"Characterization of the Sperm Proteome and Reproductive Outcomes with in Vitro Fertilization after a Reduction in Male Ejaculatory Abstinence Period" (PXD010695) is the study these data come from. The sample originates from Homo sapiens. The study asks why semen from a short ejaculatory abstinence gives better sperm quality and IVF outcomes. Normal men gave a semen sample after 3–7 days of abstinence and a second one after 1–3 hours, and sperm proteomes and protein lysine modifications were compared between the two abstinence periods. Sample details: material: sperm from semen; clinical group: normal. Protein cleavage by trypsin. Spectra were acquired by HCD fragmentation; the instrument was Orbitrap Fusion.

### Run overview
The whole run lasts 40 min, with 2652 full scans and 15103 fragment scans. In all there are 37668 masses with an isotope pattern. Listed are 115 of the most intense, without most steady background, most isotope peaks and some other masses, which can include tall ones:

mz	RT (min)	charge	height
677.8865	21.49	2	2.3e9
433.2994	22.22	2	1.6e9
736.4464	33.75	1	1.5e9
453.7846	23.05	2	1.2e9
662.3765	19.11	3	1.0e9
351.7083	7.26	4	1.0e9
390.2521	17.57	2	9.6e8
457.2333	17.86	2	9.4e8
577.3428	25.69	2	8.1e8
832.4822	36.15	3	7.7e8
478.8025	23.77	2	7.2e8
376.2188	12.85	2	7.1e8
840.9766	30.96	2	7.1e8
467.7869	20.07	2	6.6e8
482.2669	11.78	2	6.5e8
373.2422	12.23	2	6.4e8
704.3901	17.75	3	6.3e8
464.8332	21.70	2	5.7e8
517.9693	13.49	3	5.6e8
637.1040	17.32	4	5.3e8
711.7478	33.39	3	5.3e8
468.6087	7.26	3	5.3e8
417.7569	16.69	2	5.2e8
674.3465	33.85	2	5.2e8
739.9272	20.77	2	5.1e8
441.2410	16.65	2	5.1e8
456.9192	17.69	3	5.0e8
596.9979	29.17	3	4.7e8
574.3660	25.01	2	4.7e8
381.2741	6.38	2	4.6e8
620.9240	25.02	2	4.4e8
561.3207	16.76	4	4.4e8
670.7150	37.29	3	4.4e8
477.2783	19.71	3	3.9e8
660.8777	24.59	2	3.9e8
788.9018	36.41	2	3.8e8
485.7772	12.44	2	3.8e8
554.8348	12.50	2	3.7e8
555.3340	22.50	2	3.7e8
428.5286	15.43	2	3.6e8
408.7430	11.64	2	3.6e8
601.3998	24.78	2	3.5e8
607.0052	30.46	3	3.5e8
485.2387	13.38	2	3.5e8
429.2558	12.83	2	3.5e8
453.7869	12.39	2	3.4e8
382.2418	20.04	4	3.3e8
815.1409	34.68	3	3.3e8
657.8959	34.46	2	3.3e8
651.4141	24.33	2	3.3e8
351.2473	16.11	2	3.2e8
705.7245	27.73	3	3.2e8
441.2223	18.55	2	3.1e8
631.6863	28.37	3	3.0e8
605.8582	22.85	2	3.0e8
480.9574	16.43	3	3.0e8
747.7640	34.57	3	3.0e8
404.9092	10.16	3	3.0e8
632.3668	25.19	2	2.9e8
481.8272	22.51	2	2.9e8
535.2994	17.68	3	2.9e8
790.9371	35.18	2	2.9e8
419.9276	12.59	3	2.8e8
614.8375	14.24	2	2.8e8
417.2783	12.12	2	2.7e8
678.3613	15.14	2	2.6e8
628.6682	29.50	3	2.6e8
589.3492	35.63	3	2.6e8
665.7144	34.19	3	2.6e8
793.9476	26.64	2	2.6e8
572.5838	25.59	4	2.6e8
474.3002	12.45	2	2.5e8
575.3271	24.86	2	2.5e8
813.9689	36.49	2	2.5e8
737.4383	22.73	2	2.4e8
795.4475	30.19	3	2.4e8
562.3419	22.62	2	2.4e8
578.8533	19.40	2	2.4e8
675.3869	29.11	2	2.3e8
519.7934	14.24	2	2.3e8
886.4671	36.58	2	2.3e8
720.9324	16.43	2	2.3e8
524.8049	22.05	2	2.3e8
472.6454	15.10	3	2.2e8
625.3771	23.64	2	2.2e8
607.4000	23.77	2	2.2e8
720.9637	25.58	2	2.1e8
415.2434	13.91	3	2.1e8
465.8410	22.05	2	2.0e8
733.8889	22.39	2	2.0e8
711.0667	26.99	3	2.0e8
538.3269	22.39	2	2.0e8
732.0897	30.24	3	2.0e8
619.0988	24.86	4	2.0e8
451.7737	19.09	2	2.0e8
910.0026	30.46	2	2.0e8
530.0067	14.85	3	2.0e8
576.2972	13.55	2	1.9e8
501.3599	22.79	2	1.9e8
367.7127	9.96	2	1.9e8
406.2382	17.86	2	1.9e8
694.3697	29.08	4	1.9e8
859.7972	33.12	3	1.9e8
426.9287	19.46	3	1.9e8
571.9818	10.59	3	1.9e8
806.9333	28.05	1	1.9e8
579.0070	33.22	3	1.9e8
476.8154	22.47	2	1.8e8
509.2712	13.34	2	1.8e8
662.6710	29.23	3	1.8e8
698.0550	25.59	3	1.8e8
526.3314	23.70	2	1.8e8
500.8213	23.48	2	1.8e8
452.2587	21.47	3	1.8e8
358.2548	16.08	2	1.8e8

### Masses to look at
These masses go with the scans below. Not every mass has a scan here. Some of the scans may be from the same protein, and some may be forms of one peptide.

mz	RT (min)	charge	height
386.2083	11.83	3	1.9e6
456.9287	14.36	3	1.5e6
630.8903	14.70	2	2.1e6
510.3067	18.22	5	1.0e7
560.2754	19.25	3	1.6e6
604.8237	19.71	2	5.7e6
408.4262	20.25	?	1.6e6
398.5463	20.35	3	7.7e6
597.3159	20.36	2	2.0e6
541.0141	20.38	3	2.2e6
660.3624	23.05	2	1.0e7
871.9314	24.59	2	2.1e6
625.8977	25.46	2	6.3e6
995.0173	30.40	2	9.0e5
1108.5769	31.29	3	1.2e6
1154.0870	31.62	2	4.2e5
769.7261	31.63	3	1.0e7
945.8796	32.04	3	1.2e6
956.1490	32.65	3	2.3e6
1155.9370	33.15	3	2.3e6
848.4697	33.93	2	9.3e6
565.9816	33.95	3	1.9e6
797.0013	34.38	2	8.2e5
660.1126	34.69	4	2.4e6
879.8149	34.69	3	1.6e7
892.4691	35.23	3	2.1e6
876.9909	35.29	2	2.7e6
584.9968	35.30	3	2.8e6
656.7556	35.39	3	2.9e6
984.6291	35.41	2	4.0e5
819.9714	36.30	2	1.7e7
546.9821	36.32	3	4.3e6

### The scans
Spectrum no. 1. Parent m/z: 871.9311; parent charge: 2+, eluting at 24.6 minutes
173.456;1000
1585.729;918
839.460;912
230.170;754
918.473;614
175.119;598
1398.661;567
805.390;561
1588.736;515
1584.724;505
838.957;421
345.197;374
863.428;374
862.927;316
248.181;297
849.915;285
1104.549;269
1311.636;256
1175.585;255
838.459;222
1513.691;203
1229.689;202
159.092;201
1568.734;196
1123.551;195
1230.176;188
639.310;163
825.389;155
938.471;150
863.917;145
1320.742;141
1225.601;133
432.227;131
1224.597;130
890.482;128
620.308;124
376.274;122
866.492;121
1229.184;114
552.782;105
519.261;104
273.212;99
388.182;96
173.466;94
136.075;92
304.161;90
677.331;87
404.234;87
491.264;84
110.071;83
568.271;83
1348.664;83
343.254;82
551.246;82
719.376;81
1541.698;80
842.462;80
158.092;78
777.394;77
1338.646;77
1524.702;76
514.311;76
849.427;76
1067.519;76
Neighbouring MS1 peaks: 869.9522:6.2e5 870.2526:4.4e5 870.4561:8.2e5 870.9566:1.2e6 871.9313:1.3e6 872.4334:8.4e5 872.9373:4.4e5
Sequence: [+229.1629]-DSSTGQLWAYTER (0.99)
From: Vacuolar protein sorting-associated protein 18 homolog (VPS18, Q9P253)
Explained peaks: 175.119 y1, 304.161 y2, 568.271 y4, 639.310 y5, 825.389 y6, 938.471 y7, 1123.551 y9, 1224.597 y10, 1311.636 y11, 1398.661 y12, 345.197 b1, 432.227 b2, 519.261 b3, 620.308 b4, 677.331 b5, 805.390 b6, 918.473 b7, 1104.549 b8, 1175.585 b9, 1338.646 b10, 1568.734 b12, 158.092 y1-NH3, 388.182 y3-NH3, 551.246 y4-NH3, 404.234 a2, 491.264 a3, 777.394 a6, 890.482 a7, 862.927 precursor-H2O++, 136.075 immonium Y, 159.092 immonium W, 230.170 tag ion, 863.428 precursor-H2O++ M+1, 1225.601 y10 M+1

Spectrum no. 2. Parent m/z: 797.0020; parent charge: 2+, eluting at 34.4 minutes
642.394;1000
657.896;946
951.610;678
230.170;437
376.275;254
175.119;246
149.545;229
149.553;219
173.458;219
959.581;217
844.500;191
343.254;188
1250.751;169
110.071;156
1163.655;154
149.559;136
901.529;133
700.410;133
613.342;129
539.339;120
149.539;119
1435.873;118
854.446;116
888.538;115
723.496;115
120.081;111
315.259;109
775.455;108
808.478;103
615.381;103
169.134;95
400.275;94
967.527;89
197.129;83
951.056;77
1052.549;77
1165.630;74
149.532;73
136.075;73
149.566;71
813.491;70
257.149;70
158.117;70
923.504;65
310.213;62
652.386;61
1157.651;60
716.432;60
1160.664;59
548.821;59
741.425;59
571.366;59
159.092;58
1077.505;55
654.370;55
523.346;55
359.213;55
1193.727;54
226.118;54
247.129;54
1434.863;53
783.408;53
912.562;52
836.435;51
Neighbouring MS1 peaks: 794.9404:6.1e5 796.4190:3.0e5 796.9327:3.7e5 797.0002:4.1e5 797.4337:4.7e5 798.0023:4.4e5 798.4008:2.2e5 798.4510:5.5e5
Sequence: [+229.1629]-LGPLLLDPSLAVR (0.90)
From: HEAT repeat-containing protein 3 (HEATR3, Q7Z4Q2)
Explained peaks: 175.119 y1, 642.394 y6, 1193.727 y11, 1250.751 y12, 343.254 b1, 400.275 b2, 723.496 b5, 951.610 b7, 315.259 a1, 230.170 tag ion

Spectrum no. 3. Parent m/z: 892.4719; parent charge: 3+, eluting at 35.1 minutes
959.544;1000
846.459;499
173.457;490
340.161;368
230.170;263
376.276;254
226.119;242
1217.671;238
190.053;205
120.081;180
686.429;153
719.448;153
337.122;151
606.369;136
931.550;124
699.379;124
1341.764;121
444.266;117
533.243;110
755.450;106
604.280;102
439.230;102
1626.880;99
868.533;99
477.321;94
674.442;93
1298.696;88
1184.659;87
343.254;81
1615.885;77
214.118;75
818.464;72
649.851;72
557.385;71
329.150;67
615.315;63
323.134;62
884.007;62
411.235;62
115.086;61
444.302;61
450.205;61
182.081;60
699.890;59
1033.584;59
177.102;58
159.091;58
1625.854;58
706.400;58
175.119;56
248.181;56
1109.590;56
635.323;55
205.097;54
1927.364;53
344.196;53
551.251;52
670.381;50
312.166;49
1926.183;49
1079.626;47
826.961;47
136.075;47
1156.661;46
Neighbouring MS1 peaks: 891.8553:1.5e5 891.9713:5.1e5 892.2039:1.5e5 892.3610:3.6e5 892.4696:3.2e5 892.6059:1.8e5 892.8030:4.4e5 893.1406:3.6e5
Sequence: [+42.0106]-M[+15.9949]FLTAVNPQPLSTPSWQIETK[+229.1629] (0.99)
From: Cilia- and flagella-associated protein 107 (CFAP107, Q8N1D5)
Explained peaks: 376.276 y1, 477.321 y2, 606.369 y3, 719.448 y4, 1033.584 y6, 1217.671 y8, 1615.885 y12, 190.053 b1, 337.122 b2, 450.205 b3, 551.251 b4, 533.243 b4-H2O, 604.280 b5-H2O, 340.161 internal NPQ, 439.230 internal VNPQ, 120.081 immonium F, 159.091 immonium W, 230.170 tag ion

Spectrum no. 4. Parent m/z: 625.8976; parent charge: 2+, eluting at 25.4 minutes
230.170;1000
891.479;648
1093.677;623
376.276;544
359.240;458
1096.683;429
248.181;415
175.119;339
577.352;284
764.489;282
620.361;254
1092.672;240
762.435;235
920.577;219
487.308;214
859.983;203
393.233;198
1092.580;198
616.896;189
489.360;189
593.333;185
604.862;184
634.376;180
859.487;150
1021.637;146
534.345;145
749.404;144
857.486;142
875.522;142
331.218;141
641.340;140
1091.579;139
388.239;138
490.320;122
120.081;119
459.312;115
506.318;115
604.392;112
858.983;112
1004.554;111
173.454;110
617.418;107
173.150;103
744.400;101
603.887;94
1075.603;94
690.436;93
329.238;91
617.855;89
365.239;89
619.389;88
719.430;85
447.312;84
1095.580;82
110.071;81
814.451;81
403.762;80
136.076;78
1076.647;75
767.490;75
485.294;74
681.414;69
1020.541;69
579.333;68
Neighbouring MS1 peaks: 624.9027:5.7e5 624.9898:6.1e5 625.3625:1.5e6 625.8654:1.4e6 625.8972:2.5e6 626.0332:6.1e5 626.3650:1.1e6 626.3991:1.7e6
Sequence: [+229.1629]-TGVFQLK[+229.1629] (0.99)
From: Leucine-rich repeat-containing protein 57 (LRRC57, Q8N9N7)
Explained peaks: 376.276 y1, 489.360 y2, 617.418 y3, 764.489 y4, 920.577 y6, 331.218 b1, 388.239 b2, 487.308 b3, 634.376 b4, 762.435 b5, 875.522 b6, 459.312 a3, 616.896 precursor-H2O++, 120.081 immonium F, 230.170 tag ion

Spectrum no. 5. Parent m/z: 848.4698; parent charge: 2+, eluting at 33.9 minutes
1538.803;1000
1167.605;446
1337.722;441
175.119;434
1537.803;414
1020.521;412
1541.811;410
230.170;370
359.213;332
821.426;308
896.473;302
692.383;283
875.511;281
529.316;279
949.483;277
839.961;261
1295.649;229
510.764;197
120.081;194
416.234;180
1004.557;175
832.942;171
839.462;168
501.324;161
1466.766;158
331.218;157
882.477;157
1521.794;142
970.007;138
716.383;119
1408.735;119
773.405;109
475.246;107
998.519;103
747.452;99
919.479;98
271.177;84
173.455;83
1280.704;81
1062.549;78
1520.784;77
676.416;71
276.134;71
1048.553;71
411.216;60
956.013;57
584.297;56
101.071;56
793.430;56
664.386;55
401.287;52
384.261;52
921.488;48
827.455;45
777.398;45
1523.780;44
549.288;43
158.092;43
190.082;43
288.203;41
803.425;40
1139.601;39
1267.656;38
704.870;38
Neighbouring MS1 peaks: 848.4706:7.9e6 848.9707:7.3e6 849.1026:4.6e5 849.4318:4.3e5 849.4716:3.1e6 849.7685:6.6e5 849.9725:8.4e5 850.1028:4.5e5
Sequence: [+229.1629]-EGLYEQAFQLLR (0.99)
From: Tumor necrosis factor receptor type 1-associated DEATH domain protein (TRADD, Q15628)
Explained peaks: 175.119 y1, 288.203 y2, 401.287 y3, 676.416 y5, 747.452 y6, 875.511 y7, 1004.557 y8, 1280.704 y10, 1337.722 y11, 359.213 b1, 416.234 b2, 529.316 b3, 692.383 b4, 821.426 b5, 949.483 b6, 1020.521 b7, 1295.649 b9, 1408.735 b10, 158.092 y1-NH3, 271.177 y2-NH3, 384.261 y3-NH3, 331.218 a1, 501.324 a3, 664.386 a4, 793.430 a5, 921.488 a6, 1267.656 a9, 839.462 precursor-H2O++, 839.961 precursor-NH3++, 276.134 internal FQ, 101.071 immonium Q, 120.081 immonium F, 230.170 tag ion

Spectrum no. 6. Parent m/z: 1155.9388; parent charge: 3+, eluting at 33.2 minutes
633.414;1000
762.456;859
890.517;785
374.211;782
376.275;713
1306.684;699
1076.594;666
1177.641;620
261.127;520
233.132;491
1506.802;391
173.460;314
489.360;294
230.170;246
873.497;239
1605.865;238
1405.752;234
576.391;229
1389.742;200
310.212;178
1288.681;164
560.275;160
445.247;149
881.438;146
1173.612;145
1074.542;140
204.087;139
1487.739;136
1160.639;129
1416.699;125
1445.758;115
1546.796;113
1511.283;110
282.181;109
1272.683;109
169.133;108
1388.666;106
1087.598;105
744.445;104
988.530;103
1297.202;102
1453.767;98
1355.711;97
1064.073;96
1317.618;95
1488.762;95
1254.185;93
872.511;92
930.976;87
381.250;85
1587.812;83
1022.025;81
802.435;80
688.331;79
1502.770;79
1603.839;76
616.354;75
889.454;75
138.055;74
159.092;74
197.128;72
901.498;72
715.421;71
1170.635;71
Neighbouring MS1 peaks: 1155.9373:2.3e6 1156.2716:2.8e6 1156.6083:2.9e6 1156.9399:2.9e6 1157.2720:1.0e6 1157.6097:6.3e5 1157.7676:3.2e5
Sequence: M[+15.9949]LLADQGQSWK[+229.1629]EEVVTVETWQEGSLK[+229.1629] (0.99)
From: Glutathione S-transferase P (GSTP1, P09211)
Explained peaks: 376.275 y1, 489.360 y2, 576.391 y3, 633.414 y4, 762.456 y5, 890.517 y6, 1076.594 y7, 1177.641 y8, 1306.684 y9, 1405.752 y10, 1506.802 y11, 1605.865 y12, 1160.639 y16++, 1297.202 y18++, 1389.742 y20++, 1453.767 y21++, 1511.283 y22++, 1546.796 y23++, 261.127 b2, 374.211 b3, 445.247 b4, 560.275 b5, 688.331 b6, 881.438 b13++, 930.976 b14++, 744.445 y5-H2O, 872.511 y6-H2O, 1288.681 y9-H2O, 1502.770 y22-NH3++, 197.128 b2-CH4SO, 310.212 b3-CH4SO, 381.250 b4-CH4SO, 1022.025 b16-H2O++, 233.132 a2, 616.354 internal K[+229.1629]EE, 715.421 internal K[+229.1629]EEV, 802.435 internal WK[+229.1629]EE, 159.092 immonium W, 230.170 tag ion

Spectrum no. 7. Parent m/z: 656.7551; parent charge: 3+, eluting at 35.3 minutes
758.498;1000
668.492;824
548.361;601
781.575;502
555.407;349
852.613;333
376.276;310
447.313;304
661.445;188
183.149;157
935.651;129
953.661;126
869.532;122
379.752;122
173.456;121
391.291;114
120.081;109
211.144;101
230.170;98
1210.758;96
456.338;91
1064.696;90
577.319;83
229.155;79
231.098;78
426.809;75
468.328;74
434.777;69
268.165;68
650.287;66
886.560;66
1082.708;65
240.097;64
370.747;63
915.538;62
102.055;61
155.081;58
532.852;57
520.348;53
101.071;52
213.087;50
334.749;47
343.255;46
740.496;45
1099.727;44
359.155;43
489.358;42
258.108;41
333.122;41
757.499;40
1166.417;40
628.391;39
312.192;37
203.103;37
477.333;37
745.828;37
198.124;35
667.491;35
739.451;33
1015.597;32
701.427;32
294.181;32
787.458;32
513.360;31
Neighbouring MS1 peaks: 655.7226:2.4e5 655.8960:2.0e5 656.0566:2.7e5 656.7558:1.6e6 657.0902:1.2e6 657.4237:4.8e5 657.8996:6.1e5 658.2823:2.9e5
Sequence: [+229.1629]-LLVILATEQPLTAK[+229.1629] (0.99)
From: Nucleotide exchange factor SIL1 (SIL1, Q9H173)
Explained peaks: 376.276 y1, 447.313 y2, 548.361 y3, 661.445 y4, 758.498 y5, 379.752 y5++, 886.560 y6, 1015.597 y7, 343.255 b1, 456.338 b2, 555.407 b3, 668.492 b4, 781.575 b5, 852.613 b6, 953.661 b7, 1082.708 b8, 1210.758 b9, 370.747 y5-H2O++, 869.532 y6-NH3, 434.777 y6-H2O++, 935.651 b7-H2O, 1064.696 b8-H2O, 183.149 internal PL-CO, 203.103 internal TE-CO, 211.144 internal PL, 213.087 internal TE-H2O, 231.098 internal TE, 240.097 internal EQ-H2O, 258.108 internal EQ, 294.181 internal PLT-H2O, 312.192 internal PLT, 359.155 internal TEQ, 101.071 immonium Q, 102.055 immonium E, 230.170 tag ion

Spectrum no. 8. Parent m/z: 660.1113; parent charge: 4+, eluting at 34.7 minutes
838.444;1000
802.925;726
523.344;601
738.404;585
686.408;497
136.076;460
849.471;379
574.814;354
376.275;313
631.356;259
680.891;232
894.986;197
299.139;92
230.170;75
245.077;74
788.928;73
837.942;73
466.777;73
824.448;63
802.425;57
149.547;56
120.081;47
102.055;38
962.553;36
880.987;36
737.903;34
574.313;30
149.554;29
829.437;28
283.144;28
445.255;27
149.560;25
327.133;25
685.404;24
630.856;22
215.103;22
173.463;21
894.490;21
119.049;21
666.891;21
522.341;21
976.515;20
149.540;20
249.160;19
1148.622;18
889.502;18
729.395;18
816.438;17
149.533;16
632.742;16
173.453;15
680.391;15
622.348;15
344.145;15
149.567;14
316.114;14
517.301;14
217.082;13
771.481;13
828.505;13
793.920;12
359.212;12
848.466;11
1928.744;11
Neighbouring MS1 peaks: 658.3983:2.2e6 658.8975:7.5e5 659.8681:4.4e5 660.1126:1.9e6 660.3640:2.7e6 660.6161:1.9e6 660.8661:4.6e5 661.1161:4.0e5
Sequence: [+229.1629]-ETK[+229.1629]DTDIVDEAIYYFK[+229.1629] (0.99)
From: Actin-related protein 2/3 complex subunit 3 (ARPC3, O15145)
Explained peaks: 376.275 y1, 523.344 y2, 686.408 y3, 849.471 y4, 962.553 y5, 359.212 b1, 466.777 b4++, 517.301 b5++, 1148.622 b6, 574.814 b6++, 631.356 b7++, 680.891 b8++, 738.404 b9++, 802.925 b10++, 838.444 b11++, 894.986 b12++, 976.515 b13++, 622.348 b7-H2O++, 729.395 b9-H2O++, 793.920 b10-H2O++, 829.437 b11-H2O++, 215.103 internal VD, 217.082 internal DT, 245.077 internal DE, 299.139 internal YY-CO, 316.114 internal DEA, 327.133 internal YY, 344.145 internal VDE, 102.055 immonium E, 120.081 immonium F, 136.076 immonium Y, 230.170 tag ion

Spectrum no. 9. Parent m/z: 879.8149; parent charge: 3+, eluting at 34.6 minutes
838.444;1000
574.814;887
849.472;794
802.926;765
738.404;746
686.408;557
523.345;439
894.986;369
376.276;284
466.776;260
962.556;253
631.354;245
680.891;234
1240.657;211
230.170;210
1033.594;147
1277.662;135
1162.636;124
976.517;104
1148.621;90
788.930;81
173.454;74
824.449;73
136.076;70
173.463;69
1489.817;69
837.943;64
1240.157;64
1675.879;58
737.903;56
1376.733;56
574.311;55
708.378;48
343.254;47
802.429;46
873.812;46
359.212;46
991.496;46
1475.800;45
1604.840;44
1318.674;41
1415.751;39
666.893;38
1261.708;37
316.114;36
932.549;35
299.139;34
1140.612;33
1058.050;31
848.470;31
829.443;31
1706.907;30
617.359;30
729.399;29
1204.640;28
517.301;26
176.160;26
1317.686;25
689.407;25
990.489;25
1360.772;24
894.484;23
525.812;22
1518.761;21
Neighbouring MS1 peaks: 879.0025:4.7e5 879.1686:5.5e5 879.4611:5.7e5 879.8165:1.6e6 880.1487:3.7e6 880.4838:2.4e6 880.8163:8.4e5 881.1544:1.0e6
The same neutral mass as scan 8, in a different charge state and at about the same time. Shared peaks include scan 8's b11++, b12++, b13++, y1, y2, y3, y4 and y5.
Sequence: [+229.1629]-ETK[+229.1629]DTDIVDEAIYYFK[+229.1629] (0.99)
From: Actin-related protein 2/3 complex subunit 3 (ARPC3, O15145)
Explained peaks: 376.276 y1, 523.345 y2, 686.408 y3, 849.472 y4, 962.556 y5, 1162.636 y7, 1277.662 y8, 1376.733 y9, 1489.817 y10, 359.212 b1, 932.549 b4, 466.776 b4++, 1033.594 b5, 517.301 b5++, 1148.621 b6, 574.814 b6++, 1261.708 b7, 631.354 b7++, 1360.772 b8, 680.891 b8++, 1475.800 b9, 738.404 b9++, 1604.840 b10, 802.926 b10++, 1675.879 b11, 838.444 b11++, 894.986 b12++, 976.517 b13++, 1058.050 b14++, 729.399 b9-H2O++, 829.443 b11-H2O++, 873.812 precursor-H2O+++, 316.114 internal DEA, 136.076 immonium Y, 230.170 tag ion

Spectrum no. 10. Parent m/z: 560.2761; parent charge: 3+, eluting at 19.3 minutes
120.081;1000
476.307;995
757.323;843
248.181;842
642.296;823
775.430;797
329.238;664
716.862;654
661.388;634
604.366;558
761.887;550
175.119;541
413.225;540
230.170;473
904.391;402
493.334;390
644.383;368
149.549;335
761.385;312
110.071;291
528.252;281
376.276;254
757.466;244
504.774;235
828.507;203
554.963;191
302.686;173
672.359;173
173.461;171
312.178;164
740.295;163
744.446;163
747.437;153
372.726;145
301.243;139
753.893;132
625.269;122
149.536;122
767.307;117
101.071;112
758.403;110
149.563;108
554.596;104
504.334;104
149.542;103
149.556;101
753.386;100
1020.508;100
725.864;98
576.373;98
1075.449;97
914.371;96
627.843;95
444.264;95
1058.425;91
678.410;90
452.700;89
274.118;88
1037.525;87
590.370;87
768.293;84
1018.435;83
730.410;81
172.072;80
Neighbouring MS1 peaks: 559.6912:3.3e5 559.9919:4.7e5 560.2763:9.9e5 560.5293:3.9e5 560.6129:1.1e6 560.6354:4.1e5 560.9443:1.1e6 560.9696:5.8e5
Sequence: [+229.1629]-VFQGNFDNDTHR (0.99)
From: EGF-like repeat and discoidin I-like domain-containing protein 3 (EDIL3, O43854)
Explained peaks: 175.119 y1, 312.178 y2, 413.225 y3, 528.252 y4, 642.296 y5, 757.323 y6, 904.391 y7, 452.700 y7++, 1018.435 y8, 1075.449 y9, 329.238 b1, 476.307 b2, 604.366 b3, 661.388 b4, 775.430 b5, 1037.525 b7, 625.269 y5-NH3, 740.295 y6-NH3, 1058.425 y9-NH3, 758.403 b5-NH3, 1020.508 b7-NH3, 301.243 a1, 576.373 a3, 747.437 a5, 554.596 precursor-NH3+++, 172.072 internal GN, 101.071 immonium Q, 110.071 immonium H, 120.081 immonium F, 230.170 tag ion

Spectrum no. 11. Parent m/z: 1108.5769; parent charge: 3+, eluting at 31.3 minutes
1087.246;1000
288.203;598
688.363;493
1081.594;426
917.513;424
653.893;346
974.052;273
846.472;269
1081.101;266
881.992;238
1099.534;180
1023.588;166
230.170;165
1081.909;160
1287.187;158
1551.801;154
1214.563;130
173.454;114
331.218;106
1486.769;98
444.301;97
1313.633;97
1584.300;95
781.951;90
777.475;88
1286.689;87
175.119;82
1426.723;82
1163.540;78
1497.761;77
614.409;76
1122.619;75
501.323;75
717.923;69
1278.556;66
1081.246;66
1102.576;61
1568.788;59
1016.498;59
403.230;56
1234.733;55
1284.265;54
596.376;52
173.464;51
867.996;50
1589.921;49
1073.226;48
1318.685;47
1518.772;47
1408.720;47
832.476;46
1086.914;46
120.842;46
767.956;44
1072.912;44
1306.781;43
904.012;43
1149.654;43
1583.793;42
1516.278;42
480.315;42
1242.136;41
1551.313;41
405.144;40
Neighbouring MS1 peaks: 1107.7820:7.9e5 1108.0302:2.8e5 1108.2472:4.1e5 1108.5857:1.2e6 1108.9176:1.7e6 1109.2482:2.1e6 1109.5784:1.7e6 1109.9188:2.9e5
Sequence: [+229.1629]-TLGLYGK[+229.1629]DQQEAALVDM[+15.9949]VNDGVEDLR (0.99)
From: Glutathione S-transferase P (GSTP1, P09211)
Explained peaks: 175.119 y1, 288.203 y2, 403.230 y3, 688.363 y6, 1016.498 y9, 1163.540 y10, 1278.556 y11, 331.218 b1, 444.301 b2, 501.323 b3, 614.409 b4, 777.475 b5, 596.376 b7++, 1306.781 b8, 653.893 b8++, 717.923 b9++, 781.951 b10++, 846.472 b11++, 881.992 b12++, 917.513 b13++, 974.052 b14++, 1023.588 b15++, 1081.101 b16++, 1318.685 b20++, 1518.772 b24++, 1099.534 y10-CH4SO, 1214.563 y11-CH4SO, 1313.633 y12-CH4SO, 1426.723 y13-CH4SO, 1497.761 y14-CH4SO, 1568.788 y15-CH4SO, 1087.246 precursor-CH4SO+++, 1102.576 precursor-H2O+++, 230.170 tag ion, 1081.594 b16++ M+1

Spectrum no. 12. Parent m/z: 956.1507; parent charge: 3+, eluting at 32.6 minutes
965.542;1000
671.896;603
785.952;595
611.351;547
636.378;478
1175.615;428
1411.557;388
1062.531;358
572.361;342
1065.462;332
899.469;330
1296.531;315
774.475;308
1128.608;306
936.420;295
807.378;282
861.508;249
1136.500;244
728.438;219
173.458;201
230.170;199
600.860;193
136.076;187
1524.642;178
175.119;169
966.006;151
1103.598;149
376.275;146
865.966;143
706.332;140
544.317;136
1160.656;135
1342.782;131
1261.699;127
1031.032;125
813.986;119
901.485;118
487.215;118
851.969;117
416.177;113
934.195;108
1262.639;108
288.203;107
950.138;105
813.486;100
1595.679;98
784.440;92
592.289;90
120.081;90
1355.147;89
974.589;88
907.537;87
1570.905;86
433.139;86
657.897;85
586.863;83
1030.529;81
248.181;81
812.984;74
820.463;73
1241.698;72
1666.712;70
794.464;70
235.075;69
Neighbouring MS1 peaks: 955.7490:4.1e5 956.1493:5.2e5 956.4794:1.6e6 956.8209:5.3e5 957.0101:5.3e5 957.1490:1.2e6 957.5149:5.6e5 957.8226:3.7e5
Sequence: [+229.1629]-AWRPALYLAALDC[+57.0215]AEETNSAVC[+57.0215]R (0.90)
From: Sulfhydryl oxidase 1 (QSOX1, O00391)
Explained peaks: 175.119 y1, 592.289 y5, 706.332 y6, 807.378 y7, 936.420 y8, 1065.462 y9, 1136.500 y10, 1296.531 y11, 1411.557 y12, 1524.642 y13, 1595.679 y14, 1666.712 y15, 544.317 b7++, 600.860 b8++, 636.378 b9++, 1342.782 b10, 671.896 b10++, 728.438 b11++, 1570.905 b12, 785.952 b12++, 865.966 b13++, 901.485 b14++, 966.006 b15++, 1030.529 b16++, 907.537 b6-NH3, 950.138 precursor-H2O+++, 136.076 immonium Y, 230.170 tag ion, 1031.032 b16++ M+1

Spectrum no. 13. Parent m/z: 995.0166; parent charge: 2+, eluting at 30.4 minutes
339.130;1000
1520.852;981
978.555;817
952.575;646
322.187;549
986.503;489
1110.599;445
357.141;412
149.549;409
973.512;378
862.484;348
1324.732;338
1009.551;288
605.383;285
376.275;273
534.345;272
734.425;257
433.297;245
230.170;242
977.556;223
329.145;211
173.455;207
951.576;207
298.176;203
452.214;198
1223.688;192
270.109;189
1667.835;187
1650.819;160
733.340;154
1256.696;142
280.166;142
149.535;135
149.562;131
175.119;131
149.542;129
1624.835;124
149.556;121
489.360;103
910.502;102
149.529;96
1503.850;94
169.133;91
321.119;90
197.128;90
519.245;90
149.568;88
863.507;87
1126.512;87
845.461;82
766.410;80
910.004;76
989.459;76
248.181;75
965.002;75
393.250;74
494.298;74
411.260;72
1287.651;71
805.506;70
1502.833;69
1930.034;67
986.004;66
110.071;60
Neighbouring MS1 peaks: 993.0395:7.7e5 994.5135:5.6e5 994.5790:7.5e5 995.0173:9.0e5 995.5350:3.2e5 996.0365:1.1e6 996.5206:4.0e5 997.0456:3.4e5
Sequence: [+229.1629]-C[+57.0215]EVN[+0.9840]GAGAHPLFAFLR (0.50)
From: Glutathione peroxidase 1 (GPX1, P07203), if the peptide is right
Explained peaks: 175.119 y1, 863.507 y7, 1256.696 y12, 519.245 b2, 733.340 b4, 989.459 b8, 1126.512 b9, 986.004 precursor-H2O++, 986.503 precursor-NH3++, 110.071 immonium H, 230.170 tag ion

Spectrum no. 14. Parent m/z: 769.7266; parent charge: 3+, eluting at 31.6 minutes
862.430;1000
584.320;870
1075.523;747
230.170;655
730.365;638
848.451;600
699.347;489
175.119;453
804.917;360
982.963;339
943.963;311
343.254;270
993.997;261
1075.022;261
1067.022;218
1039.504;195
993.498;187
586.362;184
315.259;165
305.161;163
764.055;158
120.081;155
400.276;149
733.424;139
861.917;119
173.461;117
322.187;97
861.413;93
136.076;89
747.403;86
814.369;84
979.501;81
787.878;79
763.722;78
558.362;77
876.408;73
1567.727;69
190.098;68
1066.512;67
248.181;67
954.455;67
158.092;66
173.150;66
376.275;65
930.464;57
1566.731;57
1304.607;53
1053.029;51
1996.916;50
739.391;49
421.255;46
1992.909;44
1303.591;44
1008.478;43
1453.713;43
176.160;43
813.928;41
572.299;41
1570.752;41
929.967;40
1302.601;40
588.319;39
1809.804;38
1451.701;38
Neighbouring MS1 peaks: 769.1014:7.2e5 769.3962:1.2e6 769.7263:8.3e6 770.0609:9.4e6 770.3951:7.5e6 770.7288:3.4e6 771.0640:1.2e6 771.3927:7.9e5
Sequence: [+229.1629]-LGWFDC[+57.0215]QK[+229.1629]DDYVFR (0.99)
From: Exportin-7 (XPO7, Q9UIA9)
Explained peaks: 175.119 y1, 322.187 y2, 421.255 y3, 584.320 y4, 699.347 y5, 814.369 y6, 730.365 y9++, 787.878 y10++, 861.413 y11++, 954.455 y12++, 982.963 y13++, 343.254 b1, 400.276 b2, 586.362 b3, 733.424 b4, 848.451 b5, 1008.478 b6, 747.403 b8++, 804.917 b9++, 862.430 b10++, 943.963 b11++, 993.498 b12++, 1067.022 b13++, 158.092 y1-NH3, 305.161 y2-NH3, 315.259 a1, 558.362 a3, 763.722 precursor-H2O+++, 764.055 precursor-NH3+++, 588.319 internal K[+229.1629]DD, 120.081 immonium F, 136.076 immonium Y, 230.170 tag ion, 861.917 y11++ M+1, 993.997 b12++ M+1

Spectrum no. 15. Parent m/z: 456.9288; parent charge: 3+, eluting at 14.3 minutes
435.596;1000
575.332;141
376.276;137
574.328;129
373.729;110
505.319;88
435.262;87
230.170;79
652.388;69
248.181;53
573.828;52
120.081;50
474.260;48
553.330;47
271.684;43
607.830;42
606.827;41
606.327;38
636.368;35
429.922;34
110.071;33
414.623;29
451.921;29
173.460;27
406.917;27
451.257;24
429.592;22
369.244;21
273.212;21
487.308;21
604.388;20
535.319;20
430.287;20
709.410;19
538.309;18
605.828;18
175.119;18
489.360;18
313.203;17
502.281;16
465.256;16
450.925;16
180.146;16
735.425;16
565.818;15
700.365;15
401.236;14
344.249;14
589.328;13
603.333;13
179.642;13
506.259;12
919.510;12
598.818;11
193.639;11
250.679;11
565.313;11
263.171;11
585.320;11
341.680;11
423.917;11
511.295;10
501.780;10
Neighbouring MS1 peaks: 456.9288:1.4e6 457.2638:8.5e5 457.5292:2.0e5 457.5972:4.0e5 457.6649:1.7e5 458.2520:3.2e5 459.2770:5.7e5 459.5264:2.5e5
Sequence: [+229.1629]-RPSM[+15.9949]FEK[+229.1629] (0.98)
From: Dynein light chain Tctex-type protein 2 (DYNLT2, Q8IZS6)
Explained peaks: 376.276 y1, 505.319 y2, 652.388 y3, 193.639 b1++, 487.308 y2-H2O, 735.425 y4-CH4SO, 919.510 y6-CH4SO, 553.330 b3-NH3, 700.365 b4-NH3, 435.596 precursor-CH4SO+++, 450.925 precursor-H2O+++, 451.257 precursor-NH3+++, 120.081 immonium F, 230.170 tag ion

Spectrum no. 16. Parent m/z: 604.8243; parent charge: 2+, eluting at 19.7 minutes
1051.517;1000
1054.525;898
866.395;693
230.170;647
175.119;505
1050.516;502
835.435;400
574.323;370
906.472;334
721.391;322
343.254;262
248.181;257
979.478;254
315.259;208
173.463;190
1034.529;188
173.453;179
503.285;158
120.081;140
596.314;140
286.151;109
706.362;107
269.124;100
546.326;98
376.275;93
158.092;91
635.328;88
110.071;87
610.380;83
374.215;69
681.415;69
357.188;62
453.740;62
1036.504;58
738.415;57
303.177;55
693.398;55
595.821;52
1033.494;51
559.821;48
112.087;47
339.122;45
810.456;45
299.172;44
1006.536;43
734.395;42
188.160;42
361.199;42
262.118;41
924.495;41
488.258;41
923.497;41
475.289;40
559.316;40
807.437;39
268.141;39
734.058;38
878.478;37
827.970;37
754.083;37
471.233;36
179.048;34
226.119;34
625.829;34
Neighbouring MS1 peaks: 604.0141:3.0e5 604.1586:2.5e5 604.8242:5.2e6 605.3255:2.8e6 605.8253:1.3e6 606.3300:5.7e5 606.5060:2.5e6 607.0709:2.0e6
Sequence: [+229.1629]-IC[+57.0215]AFNAQR (0.99)
From: Deoxyribonuclease-1-like 1 (DNASE1L1, P49184)
Explained peaks: 175.119 y1, 303.177 y2, 374.215 y3, 488.258 y4, 635.328 y5, 706.362 y6, 866.395 y7, 343.254 b1, 503.285 b2, 574.323 b3, 721.391 b4, 835.435 b5, 906.472 b6, 1034.529 b7, 158.092 y1-NH3, 286.151 y2-NH3, 357.188 y3-NH3, 471.233 y4-NH3, 315.259 a1, 475.289 a2, 546.326 a3, 693.398 a4, 807.437 a5, 878.478 a6, 1006.536 a7, 595.821 precursor-H2O++, 596.314 precursor-NH3++, 262.118 internal FN, 112.087 immonium R-NH3, 120.081 immonium F, 230.170 tag ion

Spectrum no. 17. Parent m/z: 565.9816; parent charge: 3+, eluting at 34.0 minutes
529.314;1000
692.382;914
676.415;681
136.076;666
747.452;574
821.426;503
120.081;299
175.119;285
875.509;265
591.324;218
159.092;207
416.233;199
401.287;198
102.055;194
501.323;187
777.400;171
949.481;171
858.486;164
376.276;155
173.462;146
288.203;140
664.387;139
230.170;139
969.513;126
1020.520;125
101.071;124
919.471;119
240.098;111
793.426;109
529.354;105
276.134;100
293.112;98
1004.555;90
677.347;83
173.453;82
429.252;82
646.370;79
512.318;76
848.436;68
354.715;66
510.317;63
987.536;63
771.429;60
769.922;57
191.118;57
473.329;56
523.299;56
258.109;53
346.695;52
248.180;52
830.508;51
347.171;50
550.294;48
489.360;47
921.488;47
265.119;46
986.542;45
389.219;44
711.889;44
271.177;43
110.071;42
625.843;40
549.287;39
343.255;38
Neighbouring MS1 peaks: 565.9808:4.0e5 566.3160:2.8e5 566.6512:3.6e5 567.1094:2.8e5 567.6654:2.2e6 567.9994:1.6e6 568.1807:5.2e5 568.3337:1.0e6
Same neutral mass as scan 5, in a different charge state and at about the same time. The peaks in common include scan 5's b7, y1, y2, y3, y5, y6, y7 and y8.
Sequence: [+229.1629]-EGLYEQAFQLLR (0.99)
From: Tumor necrosis factor receptor type 1-associated DEATH domain protein (TRADD, Q15628)
Explained peaks: 175.119 y1, 288.203 y2, 401.287 y3, 676.415 y5, 747.452 y6, 875.509 y7, 1004.555 y8, 416.233 b2, 529.314 b3, 692.382 b4, 821.426 b5, 949.481 b6, 1020.520 b7, 271.177 y2-NH3, 512.318 y4-NH3, 858.486 y7-NH3, 986.542 y8-H2O, 501.323 a3, 664.387 a4, 793.426 a5, 921.488 a6, 240.098 internal EQ-H2O, 258.109 internal EQ, 265.119 internal YE-CO, 276.134 internal FQ, 293.112 internal YE, 347.171 internal QAF, 389.219 internal FQL, 101.071 immonium Q, 102.055 immonium E, 120.081 immonium F, 136.076 immonium Y, 230.170 tag ion

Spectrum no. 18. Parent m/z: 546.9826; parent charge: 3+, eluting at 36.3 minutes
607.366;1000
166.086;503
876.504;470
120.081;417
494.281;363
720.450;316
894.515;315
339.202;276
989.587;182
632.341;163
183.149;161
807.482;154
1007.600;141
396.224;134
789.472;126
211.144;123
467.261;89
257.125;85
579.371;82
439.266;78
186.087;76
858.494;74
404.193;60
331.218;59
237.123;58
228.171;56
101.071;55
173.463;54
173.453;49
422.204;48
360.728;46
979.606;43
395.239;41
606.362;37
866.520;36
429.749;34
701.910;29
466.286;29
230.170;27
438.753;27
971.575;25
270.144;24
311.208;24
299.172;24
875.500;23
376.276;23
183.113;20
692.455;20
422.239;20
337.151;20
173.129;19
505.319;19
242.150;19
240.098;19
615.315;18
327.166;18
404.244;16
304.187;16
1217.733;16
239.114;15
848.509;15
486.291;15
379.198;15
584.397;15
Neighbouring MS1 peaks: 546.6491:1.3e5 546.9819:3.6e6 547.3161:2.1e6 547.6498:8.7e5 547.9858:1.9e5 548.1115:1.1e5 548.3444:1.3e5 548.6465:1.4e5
Sequence: [+229.1629]-TYLISSIPLQGAF (0.99)
From: Prolactin-inducible protein (PIP, P12273)
Explained peaks: 166.086 y1, 237.123 y2, 422.204 y4, 632.341 y6, 331.218 b1, 494.281 b2, 607.366 b3, 720.450 b4, 807.482 b5, 894.515 b6, 1007.600 b7, 1217.733 b9, 404.193 y4-H2O, 615.315 y6-NH3, 789.472 b5-H2O, 876.504 b6-H2O, 989.587 b7-H2O, 466.286 a2, 579.371 a3, 692.455 a4, 866.520 a6, 979.606 a7, 183.149 internal IP-CO, 186.087 internal QG, 211.144 internal IP, 242.150 internal LQ, 257.125 internal QGA, 299.172 internal LQG, 339.202 internal PLQ, 396.224 internal PLQG, 467.261 internal PLQGA, 101.071 immonium Q, 120.081 immonium F, 230.170 tag ion

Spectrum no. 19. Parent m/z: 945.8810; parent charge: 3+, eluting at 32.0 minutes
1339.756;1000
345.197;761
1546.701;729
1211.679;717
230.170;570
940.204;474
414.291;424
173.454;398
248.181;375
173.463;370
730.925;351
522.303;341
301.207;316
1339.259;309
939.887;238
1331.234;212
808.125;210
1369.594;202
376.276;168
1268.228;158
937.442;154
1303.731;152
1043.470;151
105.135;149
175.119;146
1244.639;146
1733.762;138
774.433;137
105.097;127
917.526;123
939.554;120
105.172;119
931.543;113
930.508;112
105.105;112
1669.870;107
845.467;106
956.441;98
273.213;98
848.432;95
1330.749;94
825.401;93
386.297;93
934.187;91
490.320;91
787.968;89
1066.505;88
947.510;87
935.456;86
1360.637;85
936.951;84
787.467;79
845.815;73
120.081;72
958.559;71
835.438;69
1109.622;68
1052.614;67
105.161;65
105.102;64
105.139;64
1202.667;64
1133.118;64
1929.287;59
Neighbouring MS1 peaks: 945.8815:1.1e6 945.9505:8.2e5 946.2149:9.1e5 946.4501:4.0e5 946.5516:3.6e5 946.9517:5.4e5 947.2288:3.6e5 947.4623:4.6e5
Sequence: [+229.1629]-ALPGQLK[+229.1629]PFETLLSQNQGGK[+229.1629] + a sodium ion in place of a proton (+21.982 Da) (site open) (0.40)
From: Glutathione S-transferase P (GSTP1, P09211), if the peptide is right
Explained peaks: 376.276 y1, 490.320 y3, 947.510 y7, 1669.870 y13, 835.438 y13++, 1211.679 y18++, 808.125 y18+++, 1268.228 y19++, 845.815 y19+++, 301.207 b1, 414.291 b2, 1052.614 b15++, 1109.622 b16++, 1202.667 y18-H2O++, 273.213 a1, 386.297 a2, 939.887 precursor-H2O+++, 940.204 precursor-NH3+++, 120.081 immonium F, 230.170 tag ion

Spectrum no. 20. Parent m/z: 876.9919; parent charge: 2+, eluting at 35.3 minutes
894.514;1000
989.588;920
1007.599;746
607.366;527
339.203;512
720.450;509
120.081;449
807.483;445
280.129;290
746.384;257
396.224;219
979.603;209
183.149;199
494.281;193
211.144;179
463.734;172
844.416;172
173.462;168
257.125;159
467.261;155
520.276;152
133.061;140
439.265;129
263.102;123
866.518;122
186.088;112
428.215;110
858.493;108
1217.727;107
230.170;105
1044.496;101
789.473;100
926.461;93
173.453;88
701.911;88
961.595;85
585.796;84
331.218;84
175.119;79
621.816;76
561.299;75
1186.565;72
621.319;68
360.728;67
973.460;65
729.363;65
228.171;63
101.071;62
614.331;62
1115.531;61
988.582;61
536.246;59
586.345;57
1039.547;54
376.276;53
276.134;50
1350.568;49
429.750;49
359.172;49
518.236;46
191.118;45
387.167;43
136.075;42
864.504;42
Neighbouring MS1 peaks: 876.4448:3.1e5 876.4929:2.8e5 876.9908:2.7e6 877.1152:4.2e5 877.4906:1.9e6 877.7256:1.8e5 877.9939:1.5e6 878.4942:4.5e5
Relative to scan 18, the neutral mass is about 114.04 Da heavier. Recurring here: scan 18's b1, b2, b3, b4, b5, b6, b7 and b9. Shifted by that mass: scan 18's y1 to 280.129 (y2 here), y4 to 536.246 (y5 here), y6 to 746.384 (y7 here).
Sequence: [+229.1629]-TYLISSIPLQGAFN (0.99)
From: Prolactin-inducible protein (PIP, P12273)
Explained peaks: 133.061 y1, 280.129 y2, 536.246 y5, 746.384 y7, 331.218 b1, 494.281 b2, 607.366 b3, 720.450 b4, 807.483 b5, 894.514 b6, 1007.599 b7, 1217.727 b9, 263.102 y2-NH3, 729.363 y7-NH3, 789.473 b5-H2O, 989.588 b7-H2O, 866.518 a6, 979.603 a7, 183.149 internal IP-CO, 186.088 internal QG, 211.144 internal IP, 257.125 internal QGA, 276.134 internal GAF, 339.203 internal PLQ, 396.224 internal PLQG, 467.261 internal PLQGA, 614.331 internal PLQGAF, 101.071 immonium Q, 120.081 immonium F, 136.075 immonium Y, 230.170 tag ion

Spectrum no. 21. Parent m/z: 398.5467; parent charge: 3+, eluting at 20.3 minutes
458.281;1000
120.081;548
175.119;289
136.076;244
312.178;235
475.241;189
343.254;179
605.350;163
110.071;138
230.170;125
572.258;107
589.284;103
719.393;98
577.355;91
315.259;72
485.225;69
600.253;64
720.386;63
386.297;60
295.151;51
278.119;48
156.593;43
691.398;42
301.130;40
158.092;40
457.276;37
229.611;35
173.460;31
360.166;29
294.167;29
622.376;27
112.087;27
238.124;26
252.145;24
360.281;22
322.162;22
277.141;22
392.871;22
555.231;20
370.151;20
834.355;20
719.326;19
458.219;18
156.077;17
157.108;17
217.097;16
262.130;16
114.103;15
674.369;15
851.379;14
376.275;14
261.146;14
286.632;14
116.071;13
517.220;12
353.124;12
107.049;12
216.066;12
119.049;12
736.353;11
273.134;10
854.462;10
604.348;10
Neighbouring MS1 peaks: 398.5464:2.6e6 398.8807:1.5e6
Sequence: [+229.1629]-LDFNYHR (0.99)
From: Carboxypeptidase M (CPM, P14384)
Explained peaks: 175.119 y1, 312.178 y2, 156.593 y2++, 475.241 y3, 238.124 y3++, 589.284 y4, 736.353 y5, 851.379 y6, 343.254 b1, 458.281 b2, 605.350 b3, 719.393 b4, 157.108 y1-H2O, 158.092 y1-NH3, 294.167 y2-H2O, 458.219 y3-NH3, 229.611 y3-NH3++, 572.258 y4-NH3, 286.632 y4-NH3++, 719.326 y5-NH3, 360.166 y5-NH3++, 834.355 y6-NH3, 315.259 a1, 577.355 a3, 691.398 a4, 392.871 precursor-NH3+++, 273.134 internal YH-CO, 301.130 internal YH, 110.071 immonium H, 112.087 immonium R-NH3, 120.081 immonium F, 136.076 immonium Y, 230.170 tag ion

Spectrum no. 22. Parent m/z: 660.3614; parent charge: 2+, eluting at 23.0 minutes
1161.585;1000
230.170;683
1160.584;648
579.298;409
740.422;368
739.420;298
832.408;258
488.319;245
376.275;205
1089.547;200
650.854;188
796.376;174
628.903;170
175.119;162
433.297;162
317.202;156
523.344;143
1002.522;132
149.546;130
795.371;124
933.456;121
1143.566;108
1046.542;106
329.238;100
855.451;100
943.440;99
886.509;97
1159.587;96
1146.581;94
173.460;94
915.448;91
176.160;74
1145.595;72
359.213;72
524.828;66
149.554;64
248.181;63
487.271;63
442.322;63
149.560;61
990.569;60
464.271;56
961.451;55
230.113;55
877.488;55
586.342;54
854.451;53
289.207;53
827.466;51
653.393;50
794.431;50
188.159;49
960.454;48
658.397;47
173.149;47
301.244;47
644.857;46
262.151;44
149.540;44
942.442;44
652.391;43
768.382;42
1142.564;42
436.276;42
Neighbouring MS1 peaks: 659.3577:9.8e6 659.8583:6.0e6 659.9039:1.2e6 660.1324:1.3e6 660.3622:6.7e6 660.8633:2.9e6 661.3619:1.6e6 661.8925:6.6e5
Sequence: [+229.1629]-EQVMDTLVR (0.90)
From: Deoxyribonuclease-1-like 1 (DNASE1L1, P49184)
Explained peaks: 175.119 y1, 488.319 y4, 359.213 b1, 487.271 b2, 586.342 b3, 832.408 b5, 933.456 b6, 1046.542 b7, 915.448 b6-H2O, 230.170 tag ion

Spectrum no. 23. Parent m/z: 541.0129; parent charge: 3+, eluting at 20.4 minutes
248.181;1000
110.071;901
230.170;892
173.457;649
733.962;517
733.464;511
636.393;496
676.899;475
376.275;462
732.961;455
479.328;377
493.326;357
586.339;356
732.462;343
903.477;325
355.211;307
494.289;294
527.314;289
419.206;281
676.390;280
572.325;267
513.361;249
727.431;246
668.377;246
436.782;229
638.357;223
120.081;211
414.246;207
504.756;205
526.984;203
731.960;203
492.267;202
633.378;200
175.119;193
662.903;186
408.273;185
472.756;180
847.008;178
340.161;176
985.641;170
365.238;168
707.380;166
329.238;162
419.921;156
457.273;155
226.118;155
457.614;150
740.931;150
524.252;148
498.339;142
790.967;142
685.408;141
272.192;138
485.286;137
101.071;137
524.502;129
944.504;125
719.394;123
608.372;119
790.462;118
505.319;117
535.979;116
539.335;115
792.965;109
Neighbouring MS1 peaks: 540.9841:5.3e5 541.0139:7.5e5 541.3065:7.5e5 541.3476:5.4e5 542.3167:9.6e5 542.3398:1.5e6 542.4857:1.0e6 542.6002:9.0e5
Sequence: [+229.1629]-K[+229.1629]VEGLPYK[+229.1629] (0.90)
From: Cilia- and flagella-associated protein 107 (CFAP107, Q8N1D5)
Explained peaks: 376.275 y1, 539.335 y2, 636.393 y3, 408.273 b3++, 436.782 b4++, 985.641 b5, 493.326 b5++, 732.462 y4-NH3, 230.170 tag ion

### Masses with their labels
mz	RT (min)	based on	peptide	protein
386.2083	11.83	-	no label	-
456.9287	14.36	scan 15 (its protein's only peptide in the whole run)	[+229.1629]-RPSM[+15.9949]FEK[+229.1629]	DYNLT2 (rests on one peptide)
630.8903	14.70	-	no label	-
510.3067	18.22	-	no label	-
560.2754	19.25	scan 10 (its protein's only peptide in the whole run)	[+229.1629]-VFQGNFDNDTHR	EDIL3 (rests on one peptide)
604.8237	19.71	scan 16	[+229.1629]-IC[+57.0215]AFNAQR	DNASE1L1
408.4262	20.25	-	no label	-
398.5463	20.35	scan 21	[+229.1629]-LDFNYHR	CPM
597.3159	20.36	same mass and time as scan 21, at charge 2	[+229.1629]-LDFNYHR	CPM
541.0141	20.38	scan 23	[+229.1629]-K[+229.1629]VEGLPYK[+229.1629]	CFAP107
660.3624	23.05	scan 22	[+229.1629]-EQVMDTLVR	DNASE1L1
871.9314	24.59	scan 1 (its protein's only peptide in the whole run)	[+229.1629]-DSSTGQLWAYTER	VPS18 (rests on one peptide)
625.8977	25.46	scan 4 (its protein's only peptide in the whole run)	[+229.1629]-TGVFQLK[+229.1629]	LRRC57 (rests on one peptide)
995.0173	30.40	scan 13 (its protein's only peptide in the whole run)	[+229.1629]-C[+57.0215]EVN[+0.9840]GAGAHPLFAFLR (only a guess)	GPX1, if the peptide is right (rests on one peptide)
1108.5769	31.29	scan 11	[+229.1629]-TLGLYGK[+229.1629]DQQEAALVDM[+15.9949]VNDGVEDLR	GSTP1
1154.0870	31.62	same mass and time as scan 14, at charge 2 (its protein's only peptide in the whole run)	[+229.1629]-LGWFDC[+57.0215]QK[+229.1629]DDYVFR	XPO7 (rests on one peptide)
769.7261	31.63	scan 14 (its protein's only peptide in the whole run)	[+229.1629]-LGWFDC[+57.0215]QK[+229.1629]DDYVFR	XPO7 (rests on one peptide)
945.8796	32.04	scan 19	[+229.1629]-ALPGQLK[+229.1629]PFETLLSQNQGGK[+229.1629], carrying a sodium ion in place of a proton (+21.982 Da) at an undetermined site (only a guess)	GSTP1, if the peptide is right
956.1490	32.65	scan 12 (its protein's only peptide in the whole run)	[+229.1629]-AWRPALYLAALDC[+57.0215]AEETNSAVC[+57.0215]R	QSOX1 (rests on one peptide)
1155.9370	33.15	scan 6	M[+15.9949]LLADQGQSWK[+229.1629]EEVVTVETWQEGSLK[+229.1629]	GSTP1
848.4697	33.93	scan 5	[+229.1629]-EGLYEQAFQLLR	TRADD
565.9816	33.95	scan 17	[+229.1629]-EGLYEQAFQLLR	TRADD
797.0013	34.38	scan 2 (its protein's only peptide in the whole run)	[+229.1629]-LGPLLLDPSLAVR	HEATR3 (rests on one peptide)
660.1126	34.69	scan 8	[+229.1629]-ETK[+229.1629]DTDIVDEAIYYFK[+229.1629]	ARPC3
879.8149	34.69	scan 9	[+229.1629]-ETK[+229.1629]DTDIVDEAIYYFK[+229.1629]	ARPC3
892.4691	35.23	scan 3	[+42.0106]-M[+15.9949]FLTAVNPQPLSTPSWQIETK[+229.1629]	CFAP107
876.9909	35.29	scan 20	[+229.1629]-TYLISSIPLQGAFN	PIP
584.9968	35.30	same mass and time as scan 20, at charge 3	[+229.1629]-TYLISSIPLQGAFN	PIP
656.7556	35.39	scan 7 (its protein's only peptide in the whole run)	[+229.1629]-LLVILATEQPLTAK[+229.1629]	SIL1 (rests on one peptide)
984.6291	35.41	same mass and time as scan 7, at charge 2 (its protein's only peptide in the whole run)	[+229.1629]-LLVILATEQPLTAK[+229.1629]	SIL1 (rests on one peptide)
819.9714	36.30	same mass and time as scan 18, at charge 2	[+229.1629]-TYLISSIPLQGAF	PIP
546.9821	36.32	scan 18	[+229.1629]-TYLISSIPLQGAF	PIP

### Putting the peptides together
- Scans 3 and 23: 2 peptides of Cilia- and flagella-associated protein 107 (CFAP107, Q8N1D5). These scans cover residues 1-21 and 73-80 of its 194 residues.
- Scans 6 and 11: 2 peptides of Glutathione S-transferase P (GSTP1, P09211). These scans cover residues 20-45 and 76-101 of its 210 residues. Scan 19 may belong here too.
- Scans 16 and 22: 2 peptides of Deoxyribonuclease-1-like 1 (DNASE1L1, P49184). These scans cover residues 21-28 and 37-45 of its 302 residues.
- Scans 18 and 20: 2 peptides of Prolactin-inducible protein (PIP, P12273). These scans cover residues 70-83 of its 146 residues.